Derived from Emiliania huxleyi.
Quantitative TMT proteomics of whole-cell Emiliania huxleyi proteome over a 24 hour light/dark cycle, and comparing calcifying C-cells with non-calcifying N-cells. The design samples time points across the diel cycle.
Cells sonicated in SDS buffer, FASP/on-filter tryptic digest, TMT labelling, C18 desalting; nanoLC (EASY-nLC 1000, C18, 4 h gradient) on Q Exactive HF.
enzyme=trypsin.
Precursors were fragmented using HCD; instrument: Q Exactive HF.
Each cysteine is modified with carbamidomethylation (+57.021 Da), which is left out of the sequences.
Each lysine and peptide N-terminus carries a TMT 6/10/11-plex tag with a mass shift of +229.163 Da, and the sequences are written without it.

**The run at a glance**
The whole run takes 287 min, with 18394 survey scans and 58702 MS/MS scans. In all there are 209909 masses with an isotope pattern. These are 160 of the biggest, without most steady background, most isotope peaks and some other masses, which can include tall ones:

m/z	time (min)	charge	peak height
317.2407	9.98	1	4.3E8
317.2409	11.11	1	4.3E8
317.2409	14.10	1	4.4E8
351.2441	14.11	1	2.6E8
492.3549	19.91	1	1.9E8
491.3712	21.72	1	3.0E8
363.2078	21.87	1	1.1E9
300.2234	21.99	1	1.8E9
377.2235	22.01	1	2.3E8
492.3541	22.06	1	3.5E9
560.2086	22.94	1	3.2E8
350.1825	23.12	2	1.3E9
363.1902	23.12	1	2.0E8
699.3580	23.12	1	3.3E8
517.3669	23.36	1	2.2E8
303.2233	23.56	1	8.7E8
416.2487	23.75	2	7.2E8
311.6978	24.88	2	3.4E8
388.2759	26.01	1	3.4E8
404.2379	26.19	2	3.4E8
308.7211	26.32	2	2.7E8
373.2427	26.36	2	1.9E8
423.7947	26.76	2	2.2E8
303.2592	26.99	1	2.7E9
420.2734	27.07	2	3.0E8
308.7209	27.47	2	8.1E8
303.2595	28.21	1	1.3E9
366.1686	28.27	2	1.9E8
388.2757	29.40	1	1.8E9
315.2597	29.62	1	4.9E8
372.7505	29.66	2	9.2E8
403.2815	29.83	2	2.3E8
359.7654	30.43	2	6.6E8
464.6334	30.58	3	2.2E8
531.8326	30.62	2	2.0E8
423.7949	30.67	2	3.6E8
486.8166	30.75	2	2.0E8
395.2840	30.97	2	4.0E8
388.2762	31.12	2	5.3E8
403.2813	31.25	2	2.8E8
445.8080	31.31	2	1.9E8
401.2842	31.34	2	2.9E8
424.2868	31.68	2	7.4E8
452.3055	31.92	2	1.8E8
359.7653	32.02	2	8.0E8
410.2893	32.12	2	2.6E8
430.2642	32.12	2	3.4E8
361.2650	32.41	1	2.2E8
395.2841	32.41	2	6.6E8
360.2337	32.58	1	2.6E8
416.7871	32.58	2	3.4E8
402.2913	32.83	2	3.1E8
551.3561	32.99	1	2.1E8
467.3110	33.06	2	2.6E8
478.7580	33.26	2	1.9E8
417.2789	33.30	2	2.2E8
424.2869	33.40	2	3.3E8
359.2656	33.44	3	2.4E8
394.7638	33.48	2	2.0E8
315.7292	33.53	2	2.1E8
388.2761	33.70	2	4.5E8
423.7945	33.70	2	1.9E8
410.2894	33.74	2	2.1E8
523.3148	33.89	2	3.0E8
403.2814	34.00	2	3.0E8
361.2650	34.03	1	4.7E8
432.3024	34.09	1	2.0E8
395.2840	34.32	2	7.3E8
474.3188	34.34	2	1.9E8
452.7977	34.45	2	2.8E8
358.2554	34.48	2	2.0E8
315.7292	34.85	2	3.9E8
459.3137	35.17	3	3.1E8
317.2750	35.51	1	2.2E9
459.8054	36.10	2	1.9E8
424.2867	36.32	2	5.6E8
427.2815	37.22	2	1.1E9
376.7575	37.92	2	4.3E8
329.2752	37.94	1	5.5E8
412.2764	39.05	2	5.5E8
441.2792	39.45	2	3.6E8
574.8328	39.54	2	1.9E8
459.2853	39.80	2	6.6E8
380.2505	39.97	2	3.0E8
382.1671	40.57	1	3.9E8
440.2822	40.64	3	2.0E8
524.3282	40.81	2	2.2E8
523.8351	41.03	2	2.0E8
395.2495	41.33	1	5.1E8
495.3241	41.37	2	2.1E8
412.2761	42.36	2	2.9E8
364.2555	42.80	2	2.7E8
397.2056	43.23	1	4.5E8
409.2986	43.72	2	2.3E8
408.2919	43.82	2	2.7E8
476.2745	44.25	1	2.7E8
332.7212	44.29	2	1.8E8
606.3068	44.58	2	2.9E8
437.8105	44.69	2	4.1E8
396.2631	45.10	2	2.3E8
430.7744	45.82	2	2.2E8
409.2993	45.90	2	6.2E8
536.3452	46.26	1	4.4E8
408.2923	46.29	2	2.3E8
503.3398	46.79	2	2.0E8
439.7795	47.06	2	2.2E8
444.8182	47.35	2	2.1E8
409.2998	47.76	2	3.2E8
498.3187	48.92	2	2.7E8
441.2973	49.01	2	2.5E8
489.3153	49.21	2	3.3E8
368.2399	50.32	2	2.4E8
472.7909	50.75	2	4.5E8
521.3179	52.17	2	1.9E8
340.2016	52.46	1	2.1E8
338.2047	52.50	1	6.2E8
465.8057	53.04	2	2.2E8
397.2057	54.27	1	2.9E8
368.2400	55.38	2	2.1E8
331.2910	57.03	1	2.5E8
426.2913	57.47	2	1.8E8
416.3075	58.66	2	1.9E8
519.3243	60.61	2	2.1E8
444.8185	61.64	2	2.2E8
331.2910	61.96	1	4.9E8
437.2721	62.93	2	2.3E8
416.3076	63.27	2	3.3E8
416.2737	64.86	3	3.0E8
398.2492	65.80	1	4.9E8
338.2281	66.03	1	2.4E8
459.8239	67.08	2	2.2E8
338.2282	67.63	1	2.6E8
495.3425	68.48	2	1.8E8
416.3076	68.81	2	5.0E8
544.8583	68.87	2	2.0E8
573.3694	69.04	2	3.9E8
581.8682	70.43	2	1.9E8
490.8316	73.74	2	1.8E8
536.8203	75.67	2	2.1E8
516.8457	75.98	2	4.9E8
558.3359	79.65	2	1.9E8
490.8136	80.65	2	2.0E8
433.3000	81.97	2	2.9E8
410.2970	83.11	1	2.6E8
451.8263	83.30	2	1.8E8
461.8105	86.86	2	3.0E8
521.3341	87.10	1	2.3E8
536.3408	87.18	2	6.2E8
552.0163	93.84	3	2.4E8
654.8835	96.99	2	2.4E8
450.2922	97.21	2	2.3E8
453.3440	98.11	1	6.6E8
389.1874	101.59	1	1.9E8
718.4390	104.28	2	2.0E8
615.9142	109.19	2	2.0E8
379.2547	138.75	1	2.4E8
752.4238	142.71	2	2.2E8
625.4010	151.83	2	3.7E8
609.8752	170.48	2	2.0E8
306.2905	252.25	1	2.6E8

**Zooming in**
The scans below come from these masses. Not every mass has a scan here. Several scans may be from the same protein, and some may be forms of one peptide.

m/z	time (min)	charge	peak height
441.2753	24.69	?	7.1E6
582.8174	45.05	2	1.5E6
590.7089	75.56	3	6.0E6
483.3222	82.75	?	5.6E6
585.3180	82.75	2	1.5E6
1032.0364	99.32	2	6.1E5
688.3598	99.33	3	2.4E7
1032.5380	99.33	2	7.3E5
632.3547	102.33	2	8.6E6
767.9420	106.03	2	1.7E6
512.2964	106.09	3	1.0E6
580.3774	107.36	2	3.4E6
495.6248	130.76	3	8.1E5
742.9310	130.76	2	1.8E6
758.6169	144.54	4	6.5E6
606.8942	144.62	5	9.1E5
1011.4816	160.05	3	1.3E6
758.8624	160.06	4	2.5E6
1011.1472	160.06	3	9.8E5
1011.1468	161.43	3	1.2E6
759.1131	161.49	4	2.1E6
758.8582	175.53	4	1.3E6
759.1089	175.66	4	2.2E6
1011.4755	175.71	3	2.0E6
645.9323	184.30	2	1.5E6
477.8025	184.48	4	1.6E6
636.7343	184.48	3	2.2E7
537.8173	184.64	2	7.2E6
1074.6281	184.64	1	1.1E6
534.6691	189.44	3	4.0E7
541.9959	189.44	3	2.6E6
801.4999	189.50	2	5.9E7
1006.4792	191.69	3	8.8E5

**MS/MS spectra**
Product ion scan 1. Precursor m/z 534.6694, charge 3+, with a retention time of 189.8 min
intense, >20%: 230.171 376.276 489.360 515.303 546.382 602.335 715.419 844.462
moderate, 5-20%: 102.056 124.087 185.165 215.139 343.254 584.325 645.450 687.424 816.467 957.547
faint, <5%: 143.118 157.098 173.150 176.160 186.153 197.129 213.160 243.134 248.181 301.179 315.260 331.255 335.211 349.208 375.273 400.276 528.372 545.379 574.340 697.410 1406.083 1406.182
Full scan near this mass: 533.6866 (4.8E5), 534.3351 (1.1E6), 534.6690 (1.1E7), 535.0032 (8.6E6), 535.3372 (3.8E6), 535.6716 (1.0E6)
Peak labels:
  376.276 y1 +K
  489.360 y2 +L
  546.382 y3 +G
  645.450 y4 +V
  343.254 b1 +I
  400.276 b2 +G
  515.303 b3 +D
  602.335 b4 +S
  715.419 b5 +I
  844.462 b6 +E
  957.547 b7 +I
  528.372 y3-H2O
  584.325 b4-H2O
  697.410 b5-H2O
  315.260 a1
  574.340 a4
  687.424 a5
  816.467 a6
  157.098 internal VG
  185.165 internal IV-CO
  213.160 internal IV
  215.139 internal IE-CO
  243.134 internal IE
  102.056 imm(E)
  230.171 intact tag
Best candidate: IGDSIEIVGLK
Posterior probability: 0.99
Also possible: nothing close

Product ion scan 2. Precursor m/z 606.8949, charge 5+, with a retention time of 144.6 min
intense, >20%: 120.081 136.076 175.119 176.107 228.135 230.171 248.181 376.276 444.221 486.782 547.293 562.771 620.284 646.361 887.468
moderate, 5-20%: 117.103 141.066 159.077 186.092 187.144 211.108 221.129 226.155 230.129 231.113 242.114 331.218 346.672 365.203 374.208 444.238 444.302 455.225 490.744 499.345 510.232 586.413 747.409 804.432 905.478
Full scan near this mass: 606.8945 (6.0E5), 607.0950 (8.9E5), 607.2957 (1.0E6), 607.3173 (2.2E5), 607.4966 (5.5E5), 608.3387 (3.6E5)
Peak labels:
  175.119 y1 +R
  444.221 y4 +PGD
  331.218 b1 +T
  547.293 b3 +TD
  646.361 b4 +V
  747.409 b5 +T
  804.432 b6 +G
  905.478 b7 +T
  887.468 b7-H2O
  141.066 internal TG-H2O
  159.077 internal TG
  120.081 imm(F)
  230.171 intact tag
Best candidate: TTDVTGTIIQFTGDDGSAAEM(ox)VMPGDR
Posterior probability: 0.50
Also possible: TTDVTGTIIQFTGDDGSAAEMVM(ox)PGDR (prob. 0.40)

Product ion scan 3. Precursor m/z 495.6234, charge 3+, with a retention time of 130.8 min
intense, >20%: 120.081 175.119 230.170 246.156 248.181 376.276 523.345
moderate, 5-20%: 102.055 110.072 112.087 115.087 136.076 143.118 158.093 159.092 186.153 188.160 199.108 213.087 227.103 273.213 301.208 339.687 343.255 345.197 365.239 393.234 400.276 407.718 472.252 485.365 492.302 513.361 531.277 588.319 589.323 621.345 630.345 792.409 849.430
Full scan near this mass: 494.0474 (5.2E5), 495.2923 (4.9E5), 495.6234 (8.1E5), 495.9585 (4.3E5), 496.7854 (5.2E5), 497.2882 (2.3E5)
Peak labels:
  376.276 y1 +K
  523.345 y2 +F
  393.234 b1 +Y
  492.302 b2 +V
  621.345 b3 +E
  792.409 b6 +GGG
  849.430 b7 +G
  365.239 a1
  102.055 imm(E)
  120.081 imm(F)
  136.076 imm(Y)
  230.170 intact tag
Best candidate: YVEGGGGIFK
Posterior probability: 0.99
Also possible: nothing close

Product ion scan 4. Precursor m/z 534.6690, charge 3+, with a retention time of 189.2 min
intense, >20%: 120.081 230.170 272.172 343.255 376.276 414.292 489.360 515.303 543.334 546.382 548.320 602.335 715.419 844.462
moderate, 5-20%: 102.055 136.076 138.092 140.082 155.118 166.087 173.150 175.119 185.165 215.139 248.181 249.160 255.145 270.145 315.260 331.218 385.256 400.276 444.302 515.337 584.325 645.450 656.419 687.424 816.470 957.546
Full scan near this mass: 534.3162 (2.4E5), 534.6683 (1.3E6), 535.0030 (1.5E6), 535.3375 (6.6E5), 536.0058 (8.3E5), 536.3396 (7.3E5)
Same precursor as scan 1. The peaks in common include that scan's b4, b5, b6, b7, y1, y2, y3 and y4.
Peak labels:
  376.276 y1 +K
  489.360 y2 +L
  546.382 y3 +G
  645.450 y4 +V
  343.255 b1 +I
  400.276 b2 +G
  515.303 b3 +D
  602.335 b4 +S
  715.419 b5 +I
  844.462 b6 +E
  957.546 b7 +I
  584.325 b4-H2O
  315.260 a1
  687.424 a5
  816.470 a6
  102.055 imm(E)
  230.170 intact tag
Best candidate: IGDSIEIVGLK
Posterior probability: 0.99
Also possible: nothing close

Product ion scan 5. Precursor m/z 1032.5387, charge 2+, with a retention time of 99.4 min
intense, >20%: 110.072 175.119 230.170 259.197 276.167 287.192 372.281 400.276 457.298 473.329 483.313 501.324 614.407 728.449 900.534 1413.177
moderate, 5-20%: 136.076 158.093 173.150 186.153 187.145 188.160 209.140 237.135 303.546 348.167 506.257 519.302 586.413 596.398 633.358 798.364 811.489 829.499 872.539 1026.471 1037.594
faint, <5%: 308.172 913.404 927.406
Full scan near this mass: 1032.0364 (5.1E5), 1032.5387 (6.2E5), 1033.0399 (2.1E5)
Peak labels:
  175.119 y1 +R
  276.167 y2 +T
  506.257 y4 +TE
  798.364 y6 +YE
  927.406 y7 +E
  1026.471 y8 +V
  287.192 b1 +G
  400.276 b2 +I
  501.324 b3 +T
  614.407 b4 +I
  728.449 b5 +N
  829.499 b6 +T
  900.534 b7 +A
  1037.594 b8 +H
  519.302 b8++
  633.358 b10++ +VE
  158.093 y1-NH3
  483.313 b3-H2O
  596.398 b4-H2O
  811.489 b6-H2O
  259.197 a1
  372.281 a2
  473.329 a3
  586.413 a4
  872.539 a7
  209.140 internal HV-CO
  237.135 internal HV
  308.172 internal AHV
  110.072 imm(H)
  136.076 imm(Y)
  230.170 intact tag
Best candidate: GITINTAHVEYETETR as its M+1 isotope
Posterior probability: 0.99
Also possible: nothing close

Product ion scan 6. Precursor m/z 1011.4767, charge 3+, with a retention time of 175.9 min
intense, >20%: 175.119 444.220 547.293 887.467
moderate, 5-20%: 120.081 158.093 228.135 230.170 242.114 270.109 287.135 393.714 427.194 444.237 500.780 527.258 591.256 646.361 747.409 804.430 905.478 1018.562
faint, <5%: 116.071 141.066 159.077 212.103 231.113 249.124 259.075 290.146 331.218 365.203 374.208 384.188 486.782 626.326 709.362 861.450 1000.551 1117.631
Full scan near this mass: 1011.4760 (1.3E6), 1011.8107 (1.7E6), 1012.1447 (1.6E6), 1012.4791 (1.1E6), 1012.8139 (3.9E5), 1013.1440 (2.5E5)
Peak labels:
  175.119 y1 +R
  290.146 y2 +D
  444.220 y4 +PG
  591.256 y5 +M(ox)
  331.218 b1 +T
  547.293 b3 +TD
  646.361 b4 +V
  747.409 b5 +T
  804.430 b6 +G
  905.478 b7 +T
  1018.562 b8 +I
  1117.631 b9 +V
  158.093 y1-NH3
  427.194 y4-NH3
  527.258 y5-CH4SO
  626.326 y6-CH4SO
  887.467 b7-H2O
  1000.551 b8-H2O
  141.066 internal TG-H2O
  159.077 internal TG
  228.135 internal VQ
  231.113 internal FT-H2O
  249.124 internal FT
  270.109 internal PGD
  287.135 internal GSAA
  120.081 imm(F)
  230.170 intact tag
Best candidate: TTDVTGTIVQFTGDDGSAAEM(ox)VM(ox)PGDR
Posterior probability: 0.90
Also possible: nothing close

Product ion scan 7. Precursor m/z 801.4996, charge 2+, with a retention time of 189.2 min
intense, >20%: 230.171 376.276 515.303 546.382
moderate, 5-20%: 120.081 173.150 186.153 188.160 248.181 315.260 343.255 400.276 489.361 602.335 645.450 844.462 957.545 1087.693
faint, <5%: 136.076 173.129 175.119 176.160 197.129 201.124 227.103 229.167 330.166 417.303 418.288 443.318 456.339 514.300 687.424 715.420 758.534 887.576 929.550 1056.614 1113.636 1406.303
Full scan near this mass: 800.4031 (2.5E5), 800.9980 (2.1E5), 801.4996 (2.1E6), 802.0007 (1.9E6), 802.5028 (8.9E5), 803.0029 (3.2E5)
Same neutral mass as scan 4, at another charge and at about the same time. Recurring here: that scan's b4, b5, b6, b7, y1, y2, y3 and y4.
Peak labels:
  376.276 y1 +K
  489.361 y2 +L
  546.382 y3 +G
  645.450 y4 +V
  758.534 y5 +I
  887.576 y6 +E
  1087.693 y8 +SI
  343.255 b1 +I
  400.276 b2 +G
  515.303 b3 +D
  602.335 b4 +S
  715.420 b5 +I
  844.462 b6 +E
  957.545 b7 +I
  1056.614 b8 +V
  1113.636 b9 +G
  315.260 a1
  687.424 a5
  929.550 a7
  173.129 internal SI-CO
  201.124 internal SI
  330.166 internal SIE
  230.171 intact tag
Best candidate: IGDSIEIVGLK
Posterior probability: 0.99
Also possible: nothing close

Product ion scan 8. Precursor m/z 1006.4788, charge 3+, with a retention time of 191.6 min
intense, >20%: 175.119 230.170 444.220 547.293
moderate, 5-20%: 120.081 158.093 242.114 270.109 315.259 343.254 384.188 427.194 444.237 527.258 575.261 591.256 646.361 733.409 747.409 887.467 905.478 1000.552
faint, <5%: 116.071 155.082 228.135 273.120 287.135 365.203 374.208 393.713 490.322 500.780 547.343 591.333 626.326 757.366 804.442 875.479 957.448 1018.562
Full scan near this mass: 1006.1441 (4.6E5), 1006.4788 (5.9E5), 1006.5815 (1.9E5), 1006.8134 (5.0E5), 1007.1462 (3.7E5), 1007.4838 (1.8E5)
Peak labels:
  175.119 y1 +R
  444.220 y4 +PGD
  575.261 y5 +M
  547.293 b3 +TTD
  646.361 b4 +V
  747.409 b5 +T
  905.478 b7 +GT
  1018.562 b8 +I
  158.093 y1-NH3
  273.120 y2-NH3
  427.194 y4-NH3
  757.366 y7-CH4SO
  957.448 y9-CH4SO
  887.467 b7-H2O
  1000.552 b8-H2O
  155.082 internal PG
  228.135 internal VQ
  270.109 internal PGD
  287.135 internal GSAA
  120.081 imm(F)
  230.170 intact tag
Best candidate: TTDVTGTIVQFTGDDGSAAEM(ox)VMPGDR as its M+1 isotope
Posterior probability: 0.65
Also possible: TTDVTGTIVQFTGDDGSAAEMVM(ox)PGDR as its M+1 isotope (prob. 0.25)

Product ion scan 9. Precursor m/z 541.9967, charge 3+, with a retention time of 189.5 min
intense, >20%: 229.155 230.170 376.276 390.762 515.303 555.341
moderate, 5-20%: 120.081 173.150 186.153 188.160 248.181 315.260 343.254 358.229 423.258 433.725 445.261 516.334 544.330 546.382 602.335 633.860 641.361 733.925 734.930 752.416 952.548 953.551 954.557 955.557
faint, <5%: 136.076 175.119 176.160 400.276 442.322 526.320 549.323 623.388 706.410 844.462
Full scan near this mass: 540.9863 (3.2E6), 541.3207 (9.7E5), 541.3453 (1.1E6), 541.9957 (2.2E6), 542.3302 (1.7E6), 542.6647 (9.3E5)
Peak labels: none
Best candidate: unknown

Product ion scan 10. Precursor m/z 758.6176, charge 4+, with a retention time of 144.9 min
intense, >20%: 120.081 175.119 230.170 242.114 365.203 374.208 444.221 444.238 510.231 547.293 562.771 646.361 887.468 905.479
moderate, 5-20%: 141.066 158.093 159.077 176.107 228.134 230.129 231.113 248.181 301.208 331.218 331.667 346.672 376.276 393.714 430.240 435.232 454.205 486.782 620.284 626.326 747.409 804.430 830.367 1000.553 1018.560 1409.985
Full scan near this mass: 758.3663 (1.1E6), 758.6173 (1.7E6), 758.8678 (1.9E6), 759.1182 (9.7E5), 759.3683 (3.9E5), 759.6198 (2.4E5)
Peak labels:
  175.119 y1 +R
  444.221 y4 +PGD
  331.218 b1 +T
  547.293 b3 +TD
  646.361 b4 +V
  747.409 b5 +T
  804.430 b6 +G
  905.479 b7 +T
  1018.560 b8 +I
  158.093 y1-NH3
  887.468 b7-H2O
  1000.553 b8-H2O
  141.066 internal TG-H2O
  159.077 internal TG
  120.081 imm(F)
  230.170 intact tag
Best candidate: TTDVTGTIIQFTGDDGSAAEM(ox)VMPGDR as its M+1 isotope
Posterior probability: 0.50
Also possible: TTDVTGTIIQFTGDDGSAAEMVM(ox)PGDR as its M+1 isotope (prob. 0.40)

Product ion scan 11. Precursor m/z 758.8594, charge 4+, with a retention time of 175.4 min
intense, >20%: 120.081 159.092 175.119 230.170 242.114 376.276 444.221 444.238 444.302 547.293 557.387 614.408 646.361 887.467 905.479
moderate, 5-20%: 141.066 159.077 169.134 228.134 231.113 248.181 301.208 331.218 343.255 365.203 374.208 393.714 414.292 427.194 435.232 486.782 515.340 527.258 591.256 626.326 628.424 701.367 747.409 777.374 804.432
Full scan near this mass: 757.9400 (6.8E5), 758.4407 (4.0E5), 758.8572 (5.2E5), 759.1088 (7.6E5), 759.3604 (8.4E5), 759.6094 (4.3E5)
Same neutral mass as scan 6, in a different charge state and at about the same time. Recurring here: that scan's b3, b4, b5, b6, b7, y1, y4 and y5.
Peak labels:
  175.119 y1 +R
  444.221 y4 +PGD
  591.256 y5 +M(ox)
  331.218 b1 +T
  547.293 b3 +TD
  646.361 b4 +V
  747.409 b5 +T
  804.432 b6 +G
  905.479 b7 +T
  427.194 y4-NH3
  527.258 y5-CH4SO
  626.326 y6-CH4SO
  887.467 b7-H2O
  141.066 internal TG-H2O
  159.077 internal TG
  228.134 internal VQ
  120.081 imm(F)
  230.170 intact tag
Best candidate: TTDVTGTIVQFTGDDGSAAEM(ox)VM(ox)PGDR
Posterior probability: 0.90
Also possible: nothing close

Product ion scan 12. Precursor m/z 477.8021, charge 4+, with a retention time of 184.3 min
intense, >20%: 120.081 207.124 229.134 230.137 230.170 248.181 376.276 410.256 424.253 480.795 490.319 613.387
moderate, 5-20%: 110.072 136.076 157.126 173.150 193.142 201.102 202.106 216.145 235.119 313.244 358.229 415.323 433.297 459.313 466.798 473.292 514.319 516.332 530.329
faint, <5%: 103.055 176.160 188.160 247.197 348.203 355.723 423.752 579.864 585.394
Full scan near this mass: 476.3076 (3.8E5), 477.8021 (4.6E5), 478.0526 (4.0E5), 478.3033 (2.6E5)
Peak labels:
  376.276 y1 +K
  490.319 y2 +N
  358.229 b1 +Q
  514.319 b3 +VG
  613.387 b4 +V
  424.253 b6++ +PH
  480.795 b7++ +L
  530.329 b8++ +V
  579.864 b9++ +V
  585.394 y3-H2O
  207.124 internal PH-CO
  235.119 internal PH
  348.203 internal PHL
  110.072 imm(H)
  120.081 imm(F)
  230.170 intact tag
Best candidate: QVGVPHLVVFLNK
Posterior probability: 0.99
Also possible: nothing close

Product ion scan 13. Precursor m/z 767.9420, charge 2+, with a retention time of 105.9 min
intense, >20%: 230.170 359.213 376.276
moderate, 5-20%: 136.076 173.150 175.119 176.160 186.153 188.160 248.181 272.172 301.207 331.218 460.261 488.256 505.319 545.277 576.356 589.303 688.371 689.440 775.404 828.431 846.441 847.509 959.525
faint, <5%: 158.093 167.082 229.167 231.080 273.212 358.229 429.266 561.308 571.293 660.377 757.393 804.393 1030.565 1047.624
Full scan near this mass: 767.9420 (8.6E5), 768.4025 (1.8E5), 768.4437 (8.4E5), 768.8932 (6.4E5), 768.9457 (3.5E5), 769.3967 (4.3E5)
Peak labels:
  376.276 y1 +K
  505.319 y2 +E
  576.356 y3 +A
  689.440 y4 +L
  847.509 y6 +SA
  1047.624 y8 +TV
  359.213 b1 +E
  488.256 b2 +E
  589.303 b3 +T
  688.371 b4 +V
  775.404 b5 +S
  846.441 b6 +A
  959.525 b7 +L
  1030.565 b8 +A
  571.293 b3-H2O
  757.393 b5-H2O
  828.431 b6-H2O
  331.218 a1
  460.261 a2
  561.308 a3
  660.377 a4
  230.170 intact tag
Best candidate: EETVSALAEK
Posterior probability: 0.99
Also possible: nothing close

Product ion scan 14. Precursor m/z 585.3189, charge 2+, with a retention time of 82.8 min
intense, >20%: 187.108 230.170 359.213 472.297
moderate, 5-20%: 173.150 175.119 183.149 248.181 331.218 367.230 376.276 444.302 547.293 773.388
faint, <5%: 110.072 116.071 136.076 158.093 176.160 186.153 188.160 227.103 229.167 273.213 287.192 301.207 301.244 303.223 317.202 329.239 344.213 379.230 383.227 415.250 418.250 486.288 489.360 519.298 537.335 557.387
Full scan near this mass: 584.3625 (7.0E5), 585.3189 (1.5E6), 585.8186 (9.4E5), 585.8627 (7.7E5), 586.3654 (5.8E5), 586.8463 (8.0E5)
Peak labels:
  187.108 y2 +PA
  331.218 b1 +T
  418.250 b2 +S
  547.293 b3 +E
  773.388 b5 +PE
  303.223 a1
  519.298 a3
  230.170 intact tag
Best candidate: TSEPEPIPA
Posterior probability: 0.45
Also possible: other (prob. 0.55)

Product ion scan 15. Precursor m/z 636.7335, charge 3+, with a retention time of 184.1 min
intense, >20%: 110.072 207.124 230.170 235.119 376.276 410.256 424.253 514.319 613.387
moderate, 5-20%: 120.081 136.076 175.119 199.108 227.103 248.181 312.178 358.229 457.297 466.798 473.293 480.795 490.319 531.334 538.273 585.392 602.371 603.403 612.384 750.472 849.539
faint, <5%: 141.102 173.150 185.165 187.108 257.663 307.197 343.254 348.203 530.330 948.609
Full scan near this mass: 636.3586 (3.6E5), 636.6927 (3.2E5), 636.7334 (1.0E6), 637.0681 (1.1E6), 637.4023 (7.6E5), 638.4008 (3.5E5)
Same neutral mass as scan 12, at another charge and at about the same time. The peaks in common include that scan's b1, b3, b4, b6++, b7++, b8++, y1 and y2.
Peak labels:
  376.276 y1 +K
  490.319 y2 +N
  603.403 y3 +L
  750.472 y4 +F
  849.539 y5 +V
  948.609 y6 +V
  358.229 b1 +Q
  457.297 b2 +V
  514.319 b3 +G
  613.387 b4 +V
  424.253 b6++ +PH
  480.795 b7++ +L
  530.330 b8++ +V
  473.293 y2-NH3
  585.392 y3-H2O
  207.124 internal PH-CO
  235.119 internal PH
  348.203 internal PHL
  110.072 imm(H)
  120.081 imm(F)
  230.170 intact tag
Best candidate: QVGVPHLVVFLNK
Posterior probability: 0.99
Also possible: nothing close

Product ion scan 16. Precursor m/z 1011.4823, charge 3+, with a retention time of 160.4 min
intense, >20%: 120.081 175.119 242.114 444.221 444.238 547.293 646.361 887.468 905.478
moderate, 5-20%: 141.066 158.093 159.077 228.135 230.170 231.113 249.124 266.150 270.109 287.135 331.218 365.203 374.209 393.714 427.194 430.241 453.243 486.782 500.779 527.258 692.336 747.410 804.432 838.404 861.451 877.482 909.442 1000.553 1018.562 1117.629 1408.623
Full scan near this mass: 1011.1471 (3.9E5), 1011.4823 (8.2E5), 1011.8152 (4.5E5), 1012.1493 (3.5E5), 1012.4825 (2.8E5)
Peak labels:
  175.119 y1 +R
  444.221 y4 +PGD
  331.218 b1 +T
  547.293 b3 +TD
  646.361 b4 +V
  747.410 b5 +T
  804.432 b6 +G
  905.478 b7 +T
  1018.562 b8 +I
  158.093 y1-NH3
  427.194 y4-NH3
  887.468 b7-H2O
  1000.553 b8-H2O
  877.482 a7
  141.066 internal TG-H2O
  159.077 internal TG
  231.113 internal FT-H2O
  249.124 internal FT
  270.109 internal PGD
  287.135 internal GSAA
  120.081 imm(F)
  230.170 intact tag
Best candidate: TTDVTGTIIQFTGDDGSAAEM(ox)VMPGDR as its M+2 isotope
Posterior probability: 0.60
Also possible: TTDVTGTIIQFTGDDGSAAEMVM(ox)PGDR as its M+2 isotope (prob. 0.30)

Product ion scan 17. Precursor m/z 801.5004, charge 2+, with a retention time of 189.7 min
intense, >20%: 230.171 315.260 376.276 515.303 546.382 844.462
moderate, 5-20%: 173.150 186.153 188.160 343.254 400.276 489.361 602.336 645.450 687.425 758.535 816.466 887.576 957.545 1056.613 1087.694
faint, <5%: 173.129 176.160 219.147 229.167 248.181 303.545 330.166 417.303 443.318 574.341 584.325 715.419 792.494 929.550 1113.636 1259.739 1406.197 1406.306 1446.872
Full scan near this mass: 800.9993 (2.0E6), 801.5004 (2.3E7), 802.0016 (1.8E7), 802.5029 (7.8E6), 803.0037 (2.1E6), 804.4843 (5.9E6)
Same neutral mass as scan 1, at another charge and at about the same time. Shared peaks include scan 1's b4, b5, b6, b7, y1, y2, y3 and y4.
Peak labels:
  376.276 y1 +K
  489.361 y2 +L
  546.382 y3 +G
  645.450 y4 +V
  758.535 y5 +I
  887.576 y6 +E
  1087.694 y8 +SI
  1259.739 y10 +GD
  343.254 b1 +I
  400.276 b2 +G
  515.303 b3 +D
  602.336 b4 +S
  715.419 b5 +I
  844.462 b6 +E
  957.545 b7 +I
  1056.613 b8 +V
  1113.636 b9 +G
  584.325 b4-H2O
  315.260 a1
  574.341 a4
  687.425 a5
  816.466 a6
  929.550 a7
  792.494 p-H2O++
  330.166 internal SIE
  230.171 intact tag
Best candidate: IGDSIEIVGLK
Posterior probability: 0.99
Also possible: nothing close

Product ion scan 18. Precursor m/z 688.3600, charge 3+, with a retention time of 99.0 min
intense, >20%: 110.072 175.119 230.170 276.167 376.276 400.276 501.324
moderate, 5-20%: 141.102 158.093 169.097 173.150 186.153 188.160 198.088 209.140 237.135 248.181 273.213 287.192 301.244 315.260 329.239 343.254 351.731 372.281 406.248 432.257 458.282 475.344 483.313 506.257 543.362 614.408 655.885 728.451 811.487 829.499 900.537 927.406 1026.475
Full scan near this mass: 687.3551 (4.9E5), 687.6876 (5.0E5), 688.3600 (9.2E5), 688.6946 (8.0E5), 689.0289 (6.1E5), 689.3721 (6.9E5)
Peak labels:
  175.119 y1 +R
  276.167 y2 +T
  506.257 y4 +TE
  927.406 y7 +EYE
  1026.475 y8 +V
  287.192 b1 +G
  400.276 b2 +I
  501.324 b3 +T
  614.408 b4 +I
  728.451 b5 +N
  829.499 b6 +T
  900.537 b7 +A
  158.093 y1-NH3
  483.313 b3-H2O
  811.487 b6-H2O
  372.281 a2
  209.140 internal HV-CO
  237.135 internal HV
  110.072 imm(H)
  230.170 intact tag
Best candidate: GITINTAHVEYETETR
Posterior probability: 0.99
Also possible: nothing close

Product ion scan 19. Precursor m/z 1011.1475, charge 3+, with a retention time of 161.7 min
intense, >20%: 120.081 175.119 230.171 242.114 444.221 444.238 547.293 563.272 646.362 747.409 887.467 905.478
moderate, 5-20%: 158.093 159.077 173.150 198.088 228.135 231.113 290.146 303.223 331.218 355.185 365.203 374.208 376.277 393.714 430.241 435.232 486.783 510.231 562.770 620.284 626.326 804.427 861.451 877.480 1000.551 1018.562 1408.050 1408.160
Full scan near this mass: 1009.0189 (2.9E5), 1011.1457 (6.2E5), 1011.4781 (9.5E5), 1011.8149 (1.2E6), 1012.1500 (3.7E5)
Peak labels:
  175.119 y1 +R
  290.146 y2 +D
  444.221 y4 +PG
  331.218 b1 +T
  547.293 b3 +TD
  646.362 b4 +V
  747.409 b5 +T
  804.427 b6 +G
  905.478 b7 +T
  1018.562 b8 +I
  158.093 y1-NH3
  887.467 b7-H2O
  1000.551 b8-H2O
  303.223 a1
  877.480 a7
  159.077 internal TG
  120.081 imm(F)
  230.171 intact tag
Best candidate: TTDVTGTIIQFTGDDGSAAEM(ox)VMPGDR as its M+1 isotope
Posterior probability: 0.50
Also possible: TTDVTGTIIQFTGDDGSAAEMVM(ox)PGDR as its M+1 isotope (prob. 0.35)

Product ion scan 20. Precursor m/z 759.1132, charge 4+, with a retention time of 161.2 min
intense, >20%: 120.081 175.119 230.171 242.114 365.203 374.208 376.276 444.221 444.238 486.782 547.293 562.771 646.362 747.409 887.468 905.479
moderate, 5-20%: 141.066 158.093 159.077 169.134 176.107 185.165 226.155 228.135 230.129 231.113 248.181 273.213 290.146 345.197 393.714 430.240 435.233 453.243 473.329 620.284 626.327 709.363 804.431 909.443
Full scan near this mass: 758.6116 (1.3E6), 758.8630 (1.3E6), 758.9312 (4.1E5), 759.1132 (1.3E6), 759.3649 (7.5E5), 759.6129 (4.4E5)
Peak labels:
  175.119 y1 +R
  290.146 y2 +D
  444.221 y4 +PG
  547.293 b3 +TTD
  646.362 b4 +V
  747.409 b5 +T
  804.431 b6 +G
  905.479 b7 +T
  158.093 y1-NH3
  887.468 b7-H2O
  141.066 internal TG-H2O
  159.077 internal TG
  120.081 imm(F)
  230.171 intact tag
Best candidate: TTDVTGTIIQFTGDDGSAAEM(ox)VMPGDR as its M+3 isotope
Posterior probability: 0.45
Also possible: TTDVTGTIIQFTGDDGSAAEMVM(ox)PGDR as its M+3 isotope (prob. 0.40); TTDVTGTIIQ(deam)FTGDDGSAAEM(ox)VMPGDR as its M+2 isotope (prob. 0.05)

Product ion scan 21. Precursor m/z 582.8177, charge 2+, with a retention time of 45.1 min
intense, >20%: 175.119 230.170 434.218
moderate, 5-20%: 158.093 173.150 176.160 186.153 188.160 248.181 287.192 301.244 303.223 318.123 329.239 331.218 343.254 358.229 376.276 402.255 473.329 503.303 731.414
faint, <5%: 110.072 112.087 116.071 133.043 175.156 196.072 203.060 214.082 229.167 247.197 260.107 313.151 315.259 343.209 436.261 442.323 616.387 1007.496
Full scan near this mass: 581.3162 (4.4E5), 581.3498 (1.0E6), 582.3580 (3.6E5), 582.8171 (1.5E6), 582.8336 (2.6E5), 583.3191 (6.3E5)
Peak labels:
  175.119 y1 +R
  434.218 y3 +VC
  331.218 b1 +T
  402.255 b2 +A
  503.303 b3 +T
  616.387 b4 +I
  731.414 b5 +D
  158.093 y1-NH3
  318.123 y2-NH3
  303.223 a1
  112.087 imm(R-NH3)
  133.043 imm(C(cam))
  230.170 intact tag
Best candidate: TATIDVCR
Posterior probability: 0.99
Also possible: nothing close

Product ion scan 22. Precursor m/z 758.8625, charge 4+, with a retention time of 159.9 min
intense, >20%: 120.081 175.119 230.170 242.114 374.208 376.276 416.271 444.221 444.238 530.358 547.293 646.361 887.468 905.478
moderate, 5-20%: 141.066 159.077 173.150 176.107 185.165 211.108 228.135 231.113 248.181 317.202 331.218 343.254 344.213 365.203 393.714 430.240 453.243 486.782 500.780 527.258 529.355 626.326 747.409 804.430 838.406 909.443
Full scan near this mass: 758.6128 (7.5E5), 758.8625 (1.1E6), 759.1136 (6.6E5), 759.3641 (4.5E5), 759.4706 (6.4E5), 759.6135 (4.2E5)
Peak labels:
  175.119 y1 +R
  444.221 y4 +PGD
  331.218 b1 +T
  547.293 b3 +TD
  646.361 b4 +V
  747.409 b5 +T
  804.430 b6 +G
  905.478 b7 +T
  887.468 b7-H2O
  141.066 internal TG-H2O
  159.077 internal TG
  120.081 imm(F)
  230.170 intact tag
Best candidate: TTDVTGTIIQFTGDDGSAAEM(ox)VMPGDR as its M+2 isotope
Posterior probability: 0.50
Also possible: TTDVTGTIIQFTGDDGSAAEMVM(ox)PGDR as its M+2 isotope (prob. 0.35); other (prob. 0.15)

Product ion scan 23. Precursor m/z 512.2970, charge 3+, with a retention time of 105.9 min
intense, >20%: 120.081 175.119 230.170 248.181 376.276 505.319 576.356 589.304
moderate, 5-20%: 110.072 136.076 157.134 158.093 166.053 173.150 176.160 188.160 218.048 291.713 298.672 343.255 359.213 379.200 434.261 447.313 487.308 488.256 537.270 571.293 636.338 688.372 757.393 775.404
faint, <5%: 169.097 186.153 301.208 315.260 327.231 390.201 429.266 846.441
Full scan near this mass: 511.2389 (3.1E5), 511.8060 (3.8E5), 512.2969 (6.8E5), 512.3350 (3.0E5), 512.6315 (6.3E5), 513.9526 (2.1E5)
Same neutral mass as scan 13, in a different charge state and at about the same time. Recurring here: scan 13's b2, b3, b4, b5, b6, y1, y2 and y3.
Peak labels:
  376.276 y1 +K
  505.319 y2 +E
  576.356 y3 +A
  359.213 b1 +E
  488.256 b2 +E
  589.304 b3 +T
  688.372 b4 +V
  775.404 b5 +S
  846.441 b6 +A
  487.308 y2-H2O
  571.293 b3-H2O
  757.393 b5-H2O
  230.170 intact tag
Best candidate: EETVSALAEK
Posterior probability: 0.99
Also possible: nothing close

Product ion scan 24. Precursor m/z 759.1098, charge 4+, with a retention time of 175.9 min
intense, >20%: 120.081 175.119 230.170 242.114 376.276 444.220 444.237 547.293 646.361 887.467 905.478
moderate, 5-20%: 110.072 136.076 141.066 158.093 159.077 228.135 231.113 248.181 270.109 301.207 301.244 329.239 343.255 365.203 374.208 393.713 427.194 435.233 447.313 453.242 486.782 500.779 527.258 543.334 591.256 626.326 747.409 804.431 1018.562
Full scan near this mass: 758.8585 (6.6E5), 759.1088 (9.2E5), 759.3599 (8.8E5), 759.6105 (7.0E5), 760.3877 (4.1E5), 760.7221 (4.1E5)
Peak labels:
  175.119 y1 +R
  444.220 y4 +PGD
  591.256 y5 +M(ox)
  547.293 b3 +TTD
  646.361 b4 +V
  747.409 b5 +T
  804.431 b6 +G
  905.478 b7 +T
  1018.562 b8 +I
  158.093 y1-NH3
  427.194 y4-NH3
  527.258 y5-CH4SO
  626.326 y6-CH4SO
  887.467 b7-H2O
  141.066 internal TG-H2O
  159.077 internal TG
  270.109 internal PGD
  120.081 imm(F)
  230.170 intact tag
Best candidate: TTDVTGTIIQ(deam)FTGDDGSAAEMVM(ox)PGDR as its M+2 isotope
Posterior probability: 0.85
Also possible: other (prob. 0.15)

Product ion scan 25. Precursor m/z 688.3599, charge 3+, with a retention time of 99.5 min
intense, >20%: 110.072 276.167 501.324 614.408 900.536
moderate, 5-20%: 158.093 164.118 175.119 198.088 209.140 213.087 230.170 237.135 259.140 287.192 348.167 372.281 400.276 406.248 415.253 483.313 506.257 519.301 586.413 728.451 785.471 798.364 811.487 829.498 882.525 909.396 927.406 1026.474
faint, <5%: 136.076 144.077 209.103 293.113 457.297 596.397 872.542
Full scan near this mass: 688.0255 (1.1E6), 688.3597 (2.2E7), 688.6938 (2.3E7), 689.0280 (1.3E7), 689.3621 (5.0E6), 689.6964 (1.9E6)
The same precursor as scan 18. The peaks in common include that scan's b5, b6, b7, y1, y2, y4, y7 and y8.
Peak labels:
  175.119 y1 +R
  276.167 y2 +T
  506.257 y4 +TE
  798.364 y6 +YE
  927.406 y7 +E
  1026.474 y8 +V
  287.192 b1 +G
  400.276 b2 +I
  501.324 b3 +T
  614.408 b4 +I
  728.451 b5 +N
  829.498 b6 +T
  900.536 b7 +A
  519.301 b8++ +H
  158.093 y1-NH3
  259.140 y2-NH3
  909.396 y7-H2O
  483.313 b3-H2O
  596.397 b4-H2O
  811.487 b6-H2O
  882.525 b7-H2O
  372.281 a2
  586.413 a4
  872.542 a7
  209.103 internal AH
  209.140 internal HV-CO
  237.135 internal HV
  293.113 internal EY
  110.072 imm(H)
  136.076 imm(Y)
  230.170 intact tag
Best candidate: GITINTAHVEYETETR
Posterior probability: 0.99
Also possible: nothing close

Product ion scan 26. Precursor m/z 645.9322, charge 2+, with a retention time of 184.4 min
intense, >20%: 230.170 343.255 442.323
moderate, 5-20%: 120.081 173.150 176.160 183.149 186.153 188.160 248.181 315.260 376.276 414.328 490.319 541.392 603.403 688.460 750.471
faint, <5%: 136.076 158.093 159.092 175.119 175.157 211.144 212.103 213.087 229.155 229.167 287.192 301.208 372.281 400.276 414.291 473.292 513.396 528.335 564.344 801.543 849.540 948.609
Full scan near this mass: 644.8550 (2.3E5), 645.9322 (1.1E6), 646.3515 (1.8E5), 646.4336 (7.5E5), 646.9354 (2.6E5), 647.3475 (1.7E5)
Compared with scan 15, this peptide measures about 617.33 Da lighter. Recurring here: scan 15's y1, y2, y3, y4, y5 and y6.
Peak labels:
  376.276 y1 +K
  490.319 y2 +N
  603.403 y3 +L
  750.471 y4 +F
  849.540 y5 +V
  948.609 y6 +V
  343.255 b1 +L
  442.323 b2 +V
  541.392 b3 +V
  688.460 b4 +F
  801.543 b5 +L
  473.292 y2-NH3
  315.260 a1
  414.328 a2
  513.396 a3
  120.081 imm(F)
  230.170 intact tag
Best candidate: LVVFLNK
Posterior probability: 0.70
Also possible: IVVFLNK (prob. 0.25)

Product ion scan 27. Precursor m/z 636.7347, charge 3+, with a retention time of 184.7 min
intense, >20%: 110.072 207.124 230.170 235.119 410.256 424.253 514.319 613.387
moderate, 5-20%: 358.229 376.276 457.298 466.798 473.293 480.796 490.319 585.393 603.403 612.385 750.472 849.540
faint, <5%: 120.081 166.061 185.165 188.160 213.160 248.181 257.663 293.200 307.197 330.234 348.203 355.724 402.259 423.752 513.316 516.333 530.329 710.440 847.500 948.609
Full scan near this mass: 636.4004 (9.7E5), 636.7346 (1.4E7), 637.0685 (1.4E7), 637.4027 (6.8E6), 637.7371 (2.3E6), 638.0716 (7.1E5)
The same neutral mass as scan 12, in a different charge state and at about the same time. Recurring here: scan 12's b1, b3, b4, b6++, b7++, b8++, y1 and y2.
Peak labels:
  376.276 y1 +K
  490.319 y2 +N
  603.403 y3 +L
  750.472 y4 +F
  849.540 y5 +V
  948.609 y6 +V
  358.229 b1 +Q
  457.298 b2 +V
  514.319 b3 +G
  613.387 b4 +V
  710.440 b5 +P
  847.500 b6 +H
  424.253 b6++
  480.796 b7++ +L
  530.329 b8++ +V
  473.293 y2-NH3
  585.393 y3-H2O
  330.234 a1
  185.165 internal LV-CO
  207.124 internal PH-CO
  213.160 internal LV
  235.119 internal PH
  348.203 internal PHL
  110.072 imm(H)
  120.081 imm(F)
  230.170 intact tag
Best candidate: QVGVPHLVVFLNK
Posterior probability: 0.99
Also possible: nothing close

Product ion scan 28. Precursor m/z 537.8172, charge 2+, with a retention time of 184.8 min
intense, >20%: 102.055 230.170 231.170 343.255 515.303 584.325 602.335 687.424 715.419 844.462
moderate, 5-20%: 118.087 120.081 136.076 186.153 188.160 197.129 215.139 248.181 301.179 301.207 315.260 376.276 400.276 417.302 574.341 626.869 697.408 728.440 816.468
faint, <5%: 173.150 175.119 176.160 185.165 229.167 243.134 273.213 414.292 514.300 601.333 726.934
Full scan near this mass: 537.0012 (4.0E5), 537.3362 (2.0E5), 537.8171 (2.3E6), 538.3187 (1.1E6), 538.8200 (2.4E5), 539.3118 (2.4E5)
Relative to scan 7, this peptide measures about 527.36 Da lighter. The peaks in common include scan 7's b1, b2, b3, b4, b5 and b6. Shifted by that mass: that scan's y4 to 118.087 (y1 here), y5 to 231.170 (y2 here).
Peak labels:
  118.087 y1 +V
  231.170 y2 +I
  343.255 b1 +I
  400.276 b2 +G
  515.303 b3 +D
  602.335 b4 +S
  715.419 b5 +I
  844.462 b6 +E
  584.325 b4-H2O
  697.408 b5-H2O
  315.260 a1
  574.341 a4
  687.424 a5
  816.468 a6
  215.139 internal IE-CO
  243.134 internal IE
  102.055 imm(E)
  230.170 intact tag
Best candidate: IGDSIEIV
Posterior probability: 0.99
Also possible: nothing close

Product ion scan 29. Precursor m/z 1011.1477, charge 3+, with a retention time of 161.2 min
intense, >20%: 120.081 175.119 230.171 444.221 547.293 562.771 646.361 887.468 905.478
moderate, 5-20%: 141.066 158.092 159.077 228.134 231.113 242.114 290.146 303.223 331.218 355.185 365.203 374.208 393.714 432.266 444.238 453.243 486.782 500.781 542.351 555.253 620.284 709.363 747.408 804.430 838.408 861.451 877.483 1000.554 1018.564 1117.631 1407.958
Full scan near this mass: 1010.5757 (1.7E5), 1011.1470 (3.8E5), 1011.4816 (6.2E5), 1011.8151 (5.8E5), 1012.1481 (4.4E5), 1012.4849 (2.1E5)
Peak labels:
  175.119 y1 +R
  290.146 y2 +D
  444.221 y4 +PG
  331.218 b1 +T
  432.266 b2 +T
  547.293 b3 +D
  646.361 b4 +V
  747.408 b5 +T
  804.430 b6 +G
  905.478 b7 +T
  1018.564 b8 +I
  158.092 y1-NH3
  887.468 b7-H2O
  1000.554 b8-H2O
  303.223 a1
  877.483 a7
  141.066 internal TG-H2O
  159.077 internal TG
  120.081 imm(F)
  230.171 intact tag
Best candidate: TTDVTGTIIQFTGDDGSAAEM(ox)VMPGDR as its M+1 isotope
Posterior probability: 0.50
Also possible: TTDVTGTIIQFTGDDGSAAEMVM(ox)PGDR as its M+1 isotope (prob. 0.40)

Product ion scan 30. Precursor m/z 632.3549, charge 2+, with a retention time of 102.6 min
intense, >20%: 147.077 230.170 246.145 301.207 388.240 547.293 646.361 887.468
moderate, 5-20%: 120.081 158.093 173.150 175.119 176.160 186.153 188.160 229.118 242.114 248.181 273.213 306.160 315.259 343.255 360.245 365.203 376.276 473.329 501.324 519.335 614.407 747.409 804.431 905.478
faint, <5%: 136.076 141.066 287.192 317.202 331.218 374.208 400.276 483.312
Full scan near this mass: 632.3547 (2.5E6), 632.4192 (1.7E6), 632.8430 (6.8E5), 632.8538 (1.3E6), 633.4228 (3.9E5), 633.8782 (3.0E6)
Relative to scan 6, this peptide measures about 1768.71 Da lighter. Recurring here: scan 6's b1, b3, b4, b5, b6 and b7.
Peak labels:
  147.077 y1 +Q
  246.145 y2 +V
  331.218 b1 +T
  547.293 b3 +TD
  646.361 b4 +V
  747.409 b5 +T
  804.431 b6 +G
  905.478 b7 +T
  229.118 y2-NH3
  887.468 b7-H2O
  230.170 intact tag
Best candidate: TTDVTGTIVQ
Posterior probability: 0.99
Also possible: nothing close

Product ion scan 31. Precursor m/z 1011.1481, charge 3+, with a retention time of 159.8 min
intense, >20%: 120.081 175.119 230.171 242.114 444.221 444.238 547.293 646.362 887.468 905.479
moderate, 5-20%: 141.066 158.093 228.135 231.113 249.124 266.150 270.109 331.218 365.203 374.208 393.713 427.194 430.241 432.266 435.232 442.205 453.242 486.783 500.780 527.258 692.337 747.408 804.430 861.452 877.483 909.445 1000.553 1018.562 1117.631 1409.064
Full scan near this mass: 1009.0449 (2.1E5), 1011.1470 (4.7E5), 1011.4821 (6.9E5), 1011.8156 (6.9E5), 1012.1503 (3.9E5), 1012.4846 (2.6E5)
Peak labels:
  175.119 y1 +R
  444.221 y4 +PGD
  331.218 b1 +T
  432.266 b2 +T
  547.293 b3 +D
  646.362 b4 +V
  747.408 b5 +T
  804.430 b6 +G
  905.479 b7 +T
  1018.562 b8 +I
  158.093 y1-NH3
  427.194 y4-NH3
  887.468 b7-H2O
  1000.553 b8-H2O
  877.483 a7
  231.113 internal FT-H2O
  249.124 internal FT
  270.109 internal PGD
  120.081 imm(F)
  230.171 intact tag
Best candidate: TTDVTGTIIQFTGDDGSAAEM(ox)VMPGDR as its M+1 isotope
Posterior probability: 0.60
Also possible: TTDVTGTIIQFTGDDGSAAEMVM(ox)PGDR as its M+1 isotope (prob. 0.30)

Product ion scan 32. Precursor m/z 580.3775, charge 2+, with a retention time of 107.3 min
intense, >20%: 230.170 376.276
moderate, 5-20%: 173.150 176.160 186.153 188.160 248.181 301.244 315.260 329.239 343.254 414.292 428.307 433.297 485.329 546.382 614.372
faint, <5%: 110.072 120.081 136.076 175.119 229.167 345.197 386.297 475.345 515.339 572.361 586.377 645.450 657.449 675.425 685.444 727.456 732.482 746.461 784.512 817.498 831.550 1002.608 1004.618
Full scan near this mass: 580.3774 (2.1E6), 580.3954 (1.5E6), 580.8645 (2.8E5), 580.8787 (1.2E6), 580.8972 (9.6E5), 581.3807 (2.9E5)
Peak labels:
  376.276 y1 +K
  433.297 y2 +G
  546.382 y3 +L
  675.425 y4 +E
  746.461 y5 +A
  817.498 y6 +A
  343.254 b1 +L
  414.292 b2 +A
  485.329 b3 +A
  614.372 b4 +E
  727.456 b5 +L
  315.260 a1
  386.297 a2
  586.377 a4
  230.170 intact tag
Best candidate: LAAELGK
Posterior probability: 0.99
Also possible: nothing close

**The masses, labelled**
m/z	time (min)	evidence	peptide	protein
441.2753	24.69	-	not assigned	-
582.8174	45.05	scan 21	TATIDVCR	Myo-inositol 2-dehydrogenase (R1CUT6)
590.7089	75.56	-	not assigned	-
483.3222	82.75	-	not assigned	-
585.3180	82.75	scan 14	TSEPEPIPA (only a guess)	Myo-inositol 2-dehydrogenase (R1CUT6), if the peptide is right
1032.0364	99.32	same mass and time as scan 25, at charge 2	GITINTAHVEYETETR	tufA
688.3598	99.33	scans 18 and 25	GITINTAHVEYETETR	tufA
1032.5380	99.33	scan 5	GITINTAHVEYETETR as its M+1 isotope	tufA
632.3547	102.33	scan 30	TTDVTGTIVQ	a variant or close relative of tufA
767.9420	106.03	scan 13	EETVSALAEK	Myo-inositol 2-dehydrogenase (R1CUT6)
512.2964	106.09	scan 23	EETVSALAEK	Myo-inositol 2-dehydrogenase (R1CUT6)
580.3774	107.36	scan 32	LAAELGK	Myo-inositol 2-dehydrogenase (R1CUT6)
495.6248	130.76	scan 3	YVEGGGGIFK	Myo-inositol 2-dehydrogenase (R1CUT6)
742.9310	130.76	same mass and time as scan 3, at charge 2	YVEGGGGIFK	Myo-inositol 2-dehydrogenase (R1CUT6)
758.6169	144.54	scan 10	TTDVTGTIIQFTGDDGSAAEM(ox)VMPGDR as its M+1 isotope (site uncertain)	a variant or close relative of tufA
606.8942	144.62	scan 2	TTDVTGTIIQFTGDDGSAAEM(ox)VMPGDR (site uncertain)	a variant or close relative of tufA
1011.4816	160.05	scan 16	TTDVTGTIIQFTGDDGSAAEM(ox)VMPGDR as its M+2 isotope (site uncertain)	a variant or close relative of tufA
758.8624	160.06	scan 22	TTDVTGTIIQFTGDDGSAAEM(ox)VMPGDR as its M+2 isotope (site uncertain)	a variant or close relative of tufA
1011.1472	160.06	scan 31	TTDVTGTIIQFTGDDGSAAEM(ox)VMPGDR as its M+1 isotope (site uncertain)	a variant or close relative of tufA
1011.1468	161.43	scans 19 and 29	TTDVTGTIIQFTGDDGSAAEM(ox)VMPGDR as its M+1 isotope (site uncertain)	a variant or close relative of tufA
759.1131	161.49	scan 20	TTDVTGTIIQFTGDDGSAAEM(ox)VMPGDR as its M+3 isotope (modification uncertain)	a variant or close relative of tufA
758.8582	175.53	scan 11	TTDVTGTIVQFTGDDGSAAEM(ox)VM(ox)PGDR	a variant or close relative of tufA
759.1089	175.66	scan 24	TTDVTGTIIQ(deam)FTGDDGSAAEMVM(ox)PGDR as its M+2 isotope	a variant or close relative of tufA
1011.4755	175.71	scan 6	TTDVTGTIVQFTGDDGSAAEM(ox)VM(ox)PGDR	a variant or close relative of tufA
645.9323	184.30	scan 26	LVVFLNK (I or L uncertain)	tufA
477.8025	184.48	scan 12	QVGVPHLVVFLNK	tufA
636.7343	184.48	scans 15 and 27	QVGVPHLVVFLNK	tufA
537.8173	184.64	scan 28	IGDSIEIV	a variant or close relative of tufA
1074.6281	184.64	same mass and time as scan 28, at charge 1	IGDSIEIV	a variant or close relative of tufA
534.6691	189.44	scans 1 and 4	IGDSIEIVGLK	a variant or close relative of tufA
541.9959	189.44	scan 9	not assigned	-
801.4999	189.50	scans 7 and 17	IGDSIEIVGLK	a variant or close relative of tufA
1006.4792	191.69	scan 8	TTDVTGTIVQFTGDDGSAAEM(ox)VMPGDR as its M+1 isotope (site uncertain)	a variant or close relative of tufA

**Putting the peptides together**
- Scans 1, 2, 4, 5, 6, 7, 8, 10, 11, 12, 15, 16, 17, 18, 19, 20, 22, 24, 25, 26, 27, 28, 29, 30 and 31: 8 peptides of Elongation factor Tu, chloroplastic (tufA, Q4G342) or of its close relatives.
- Scans 3, 13, 21, 23 and 32: 4 peptides of Myo-inositol 2-dehydrogenase (EMIHUDRAFT_427003, R1CUT6). These scans cover residues 99-108, 145-151, 224-233 and 269-276 of its 446 residues. Scan 14 may belong here too.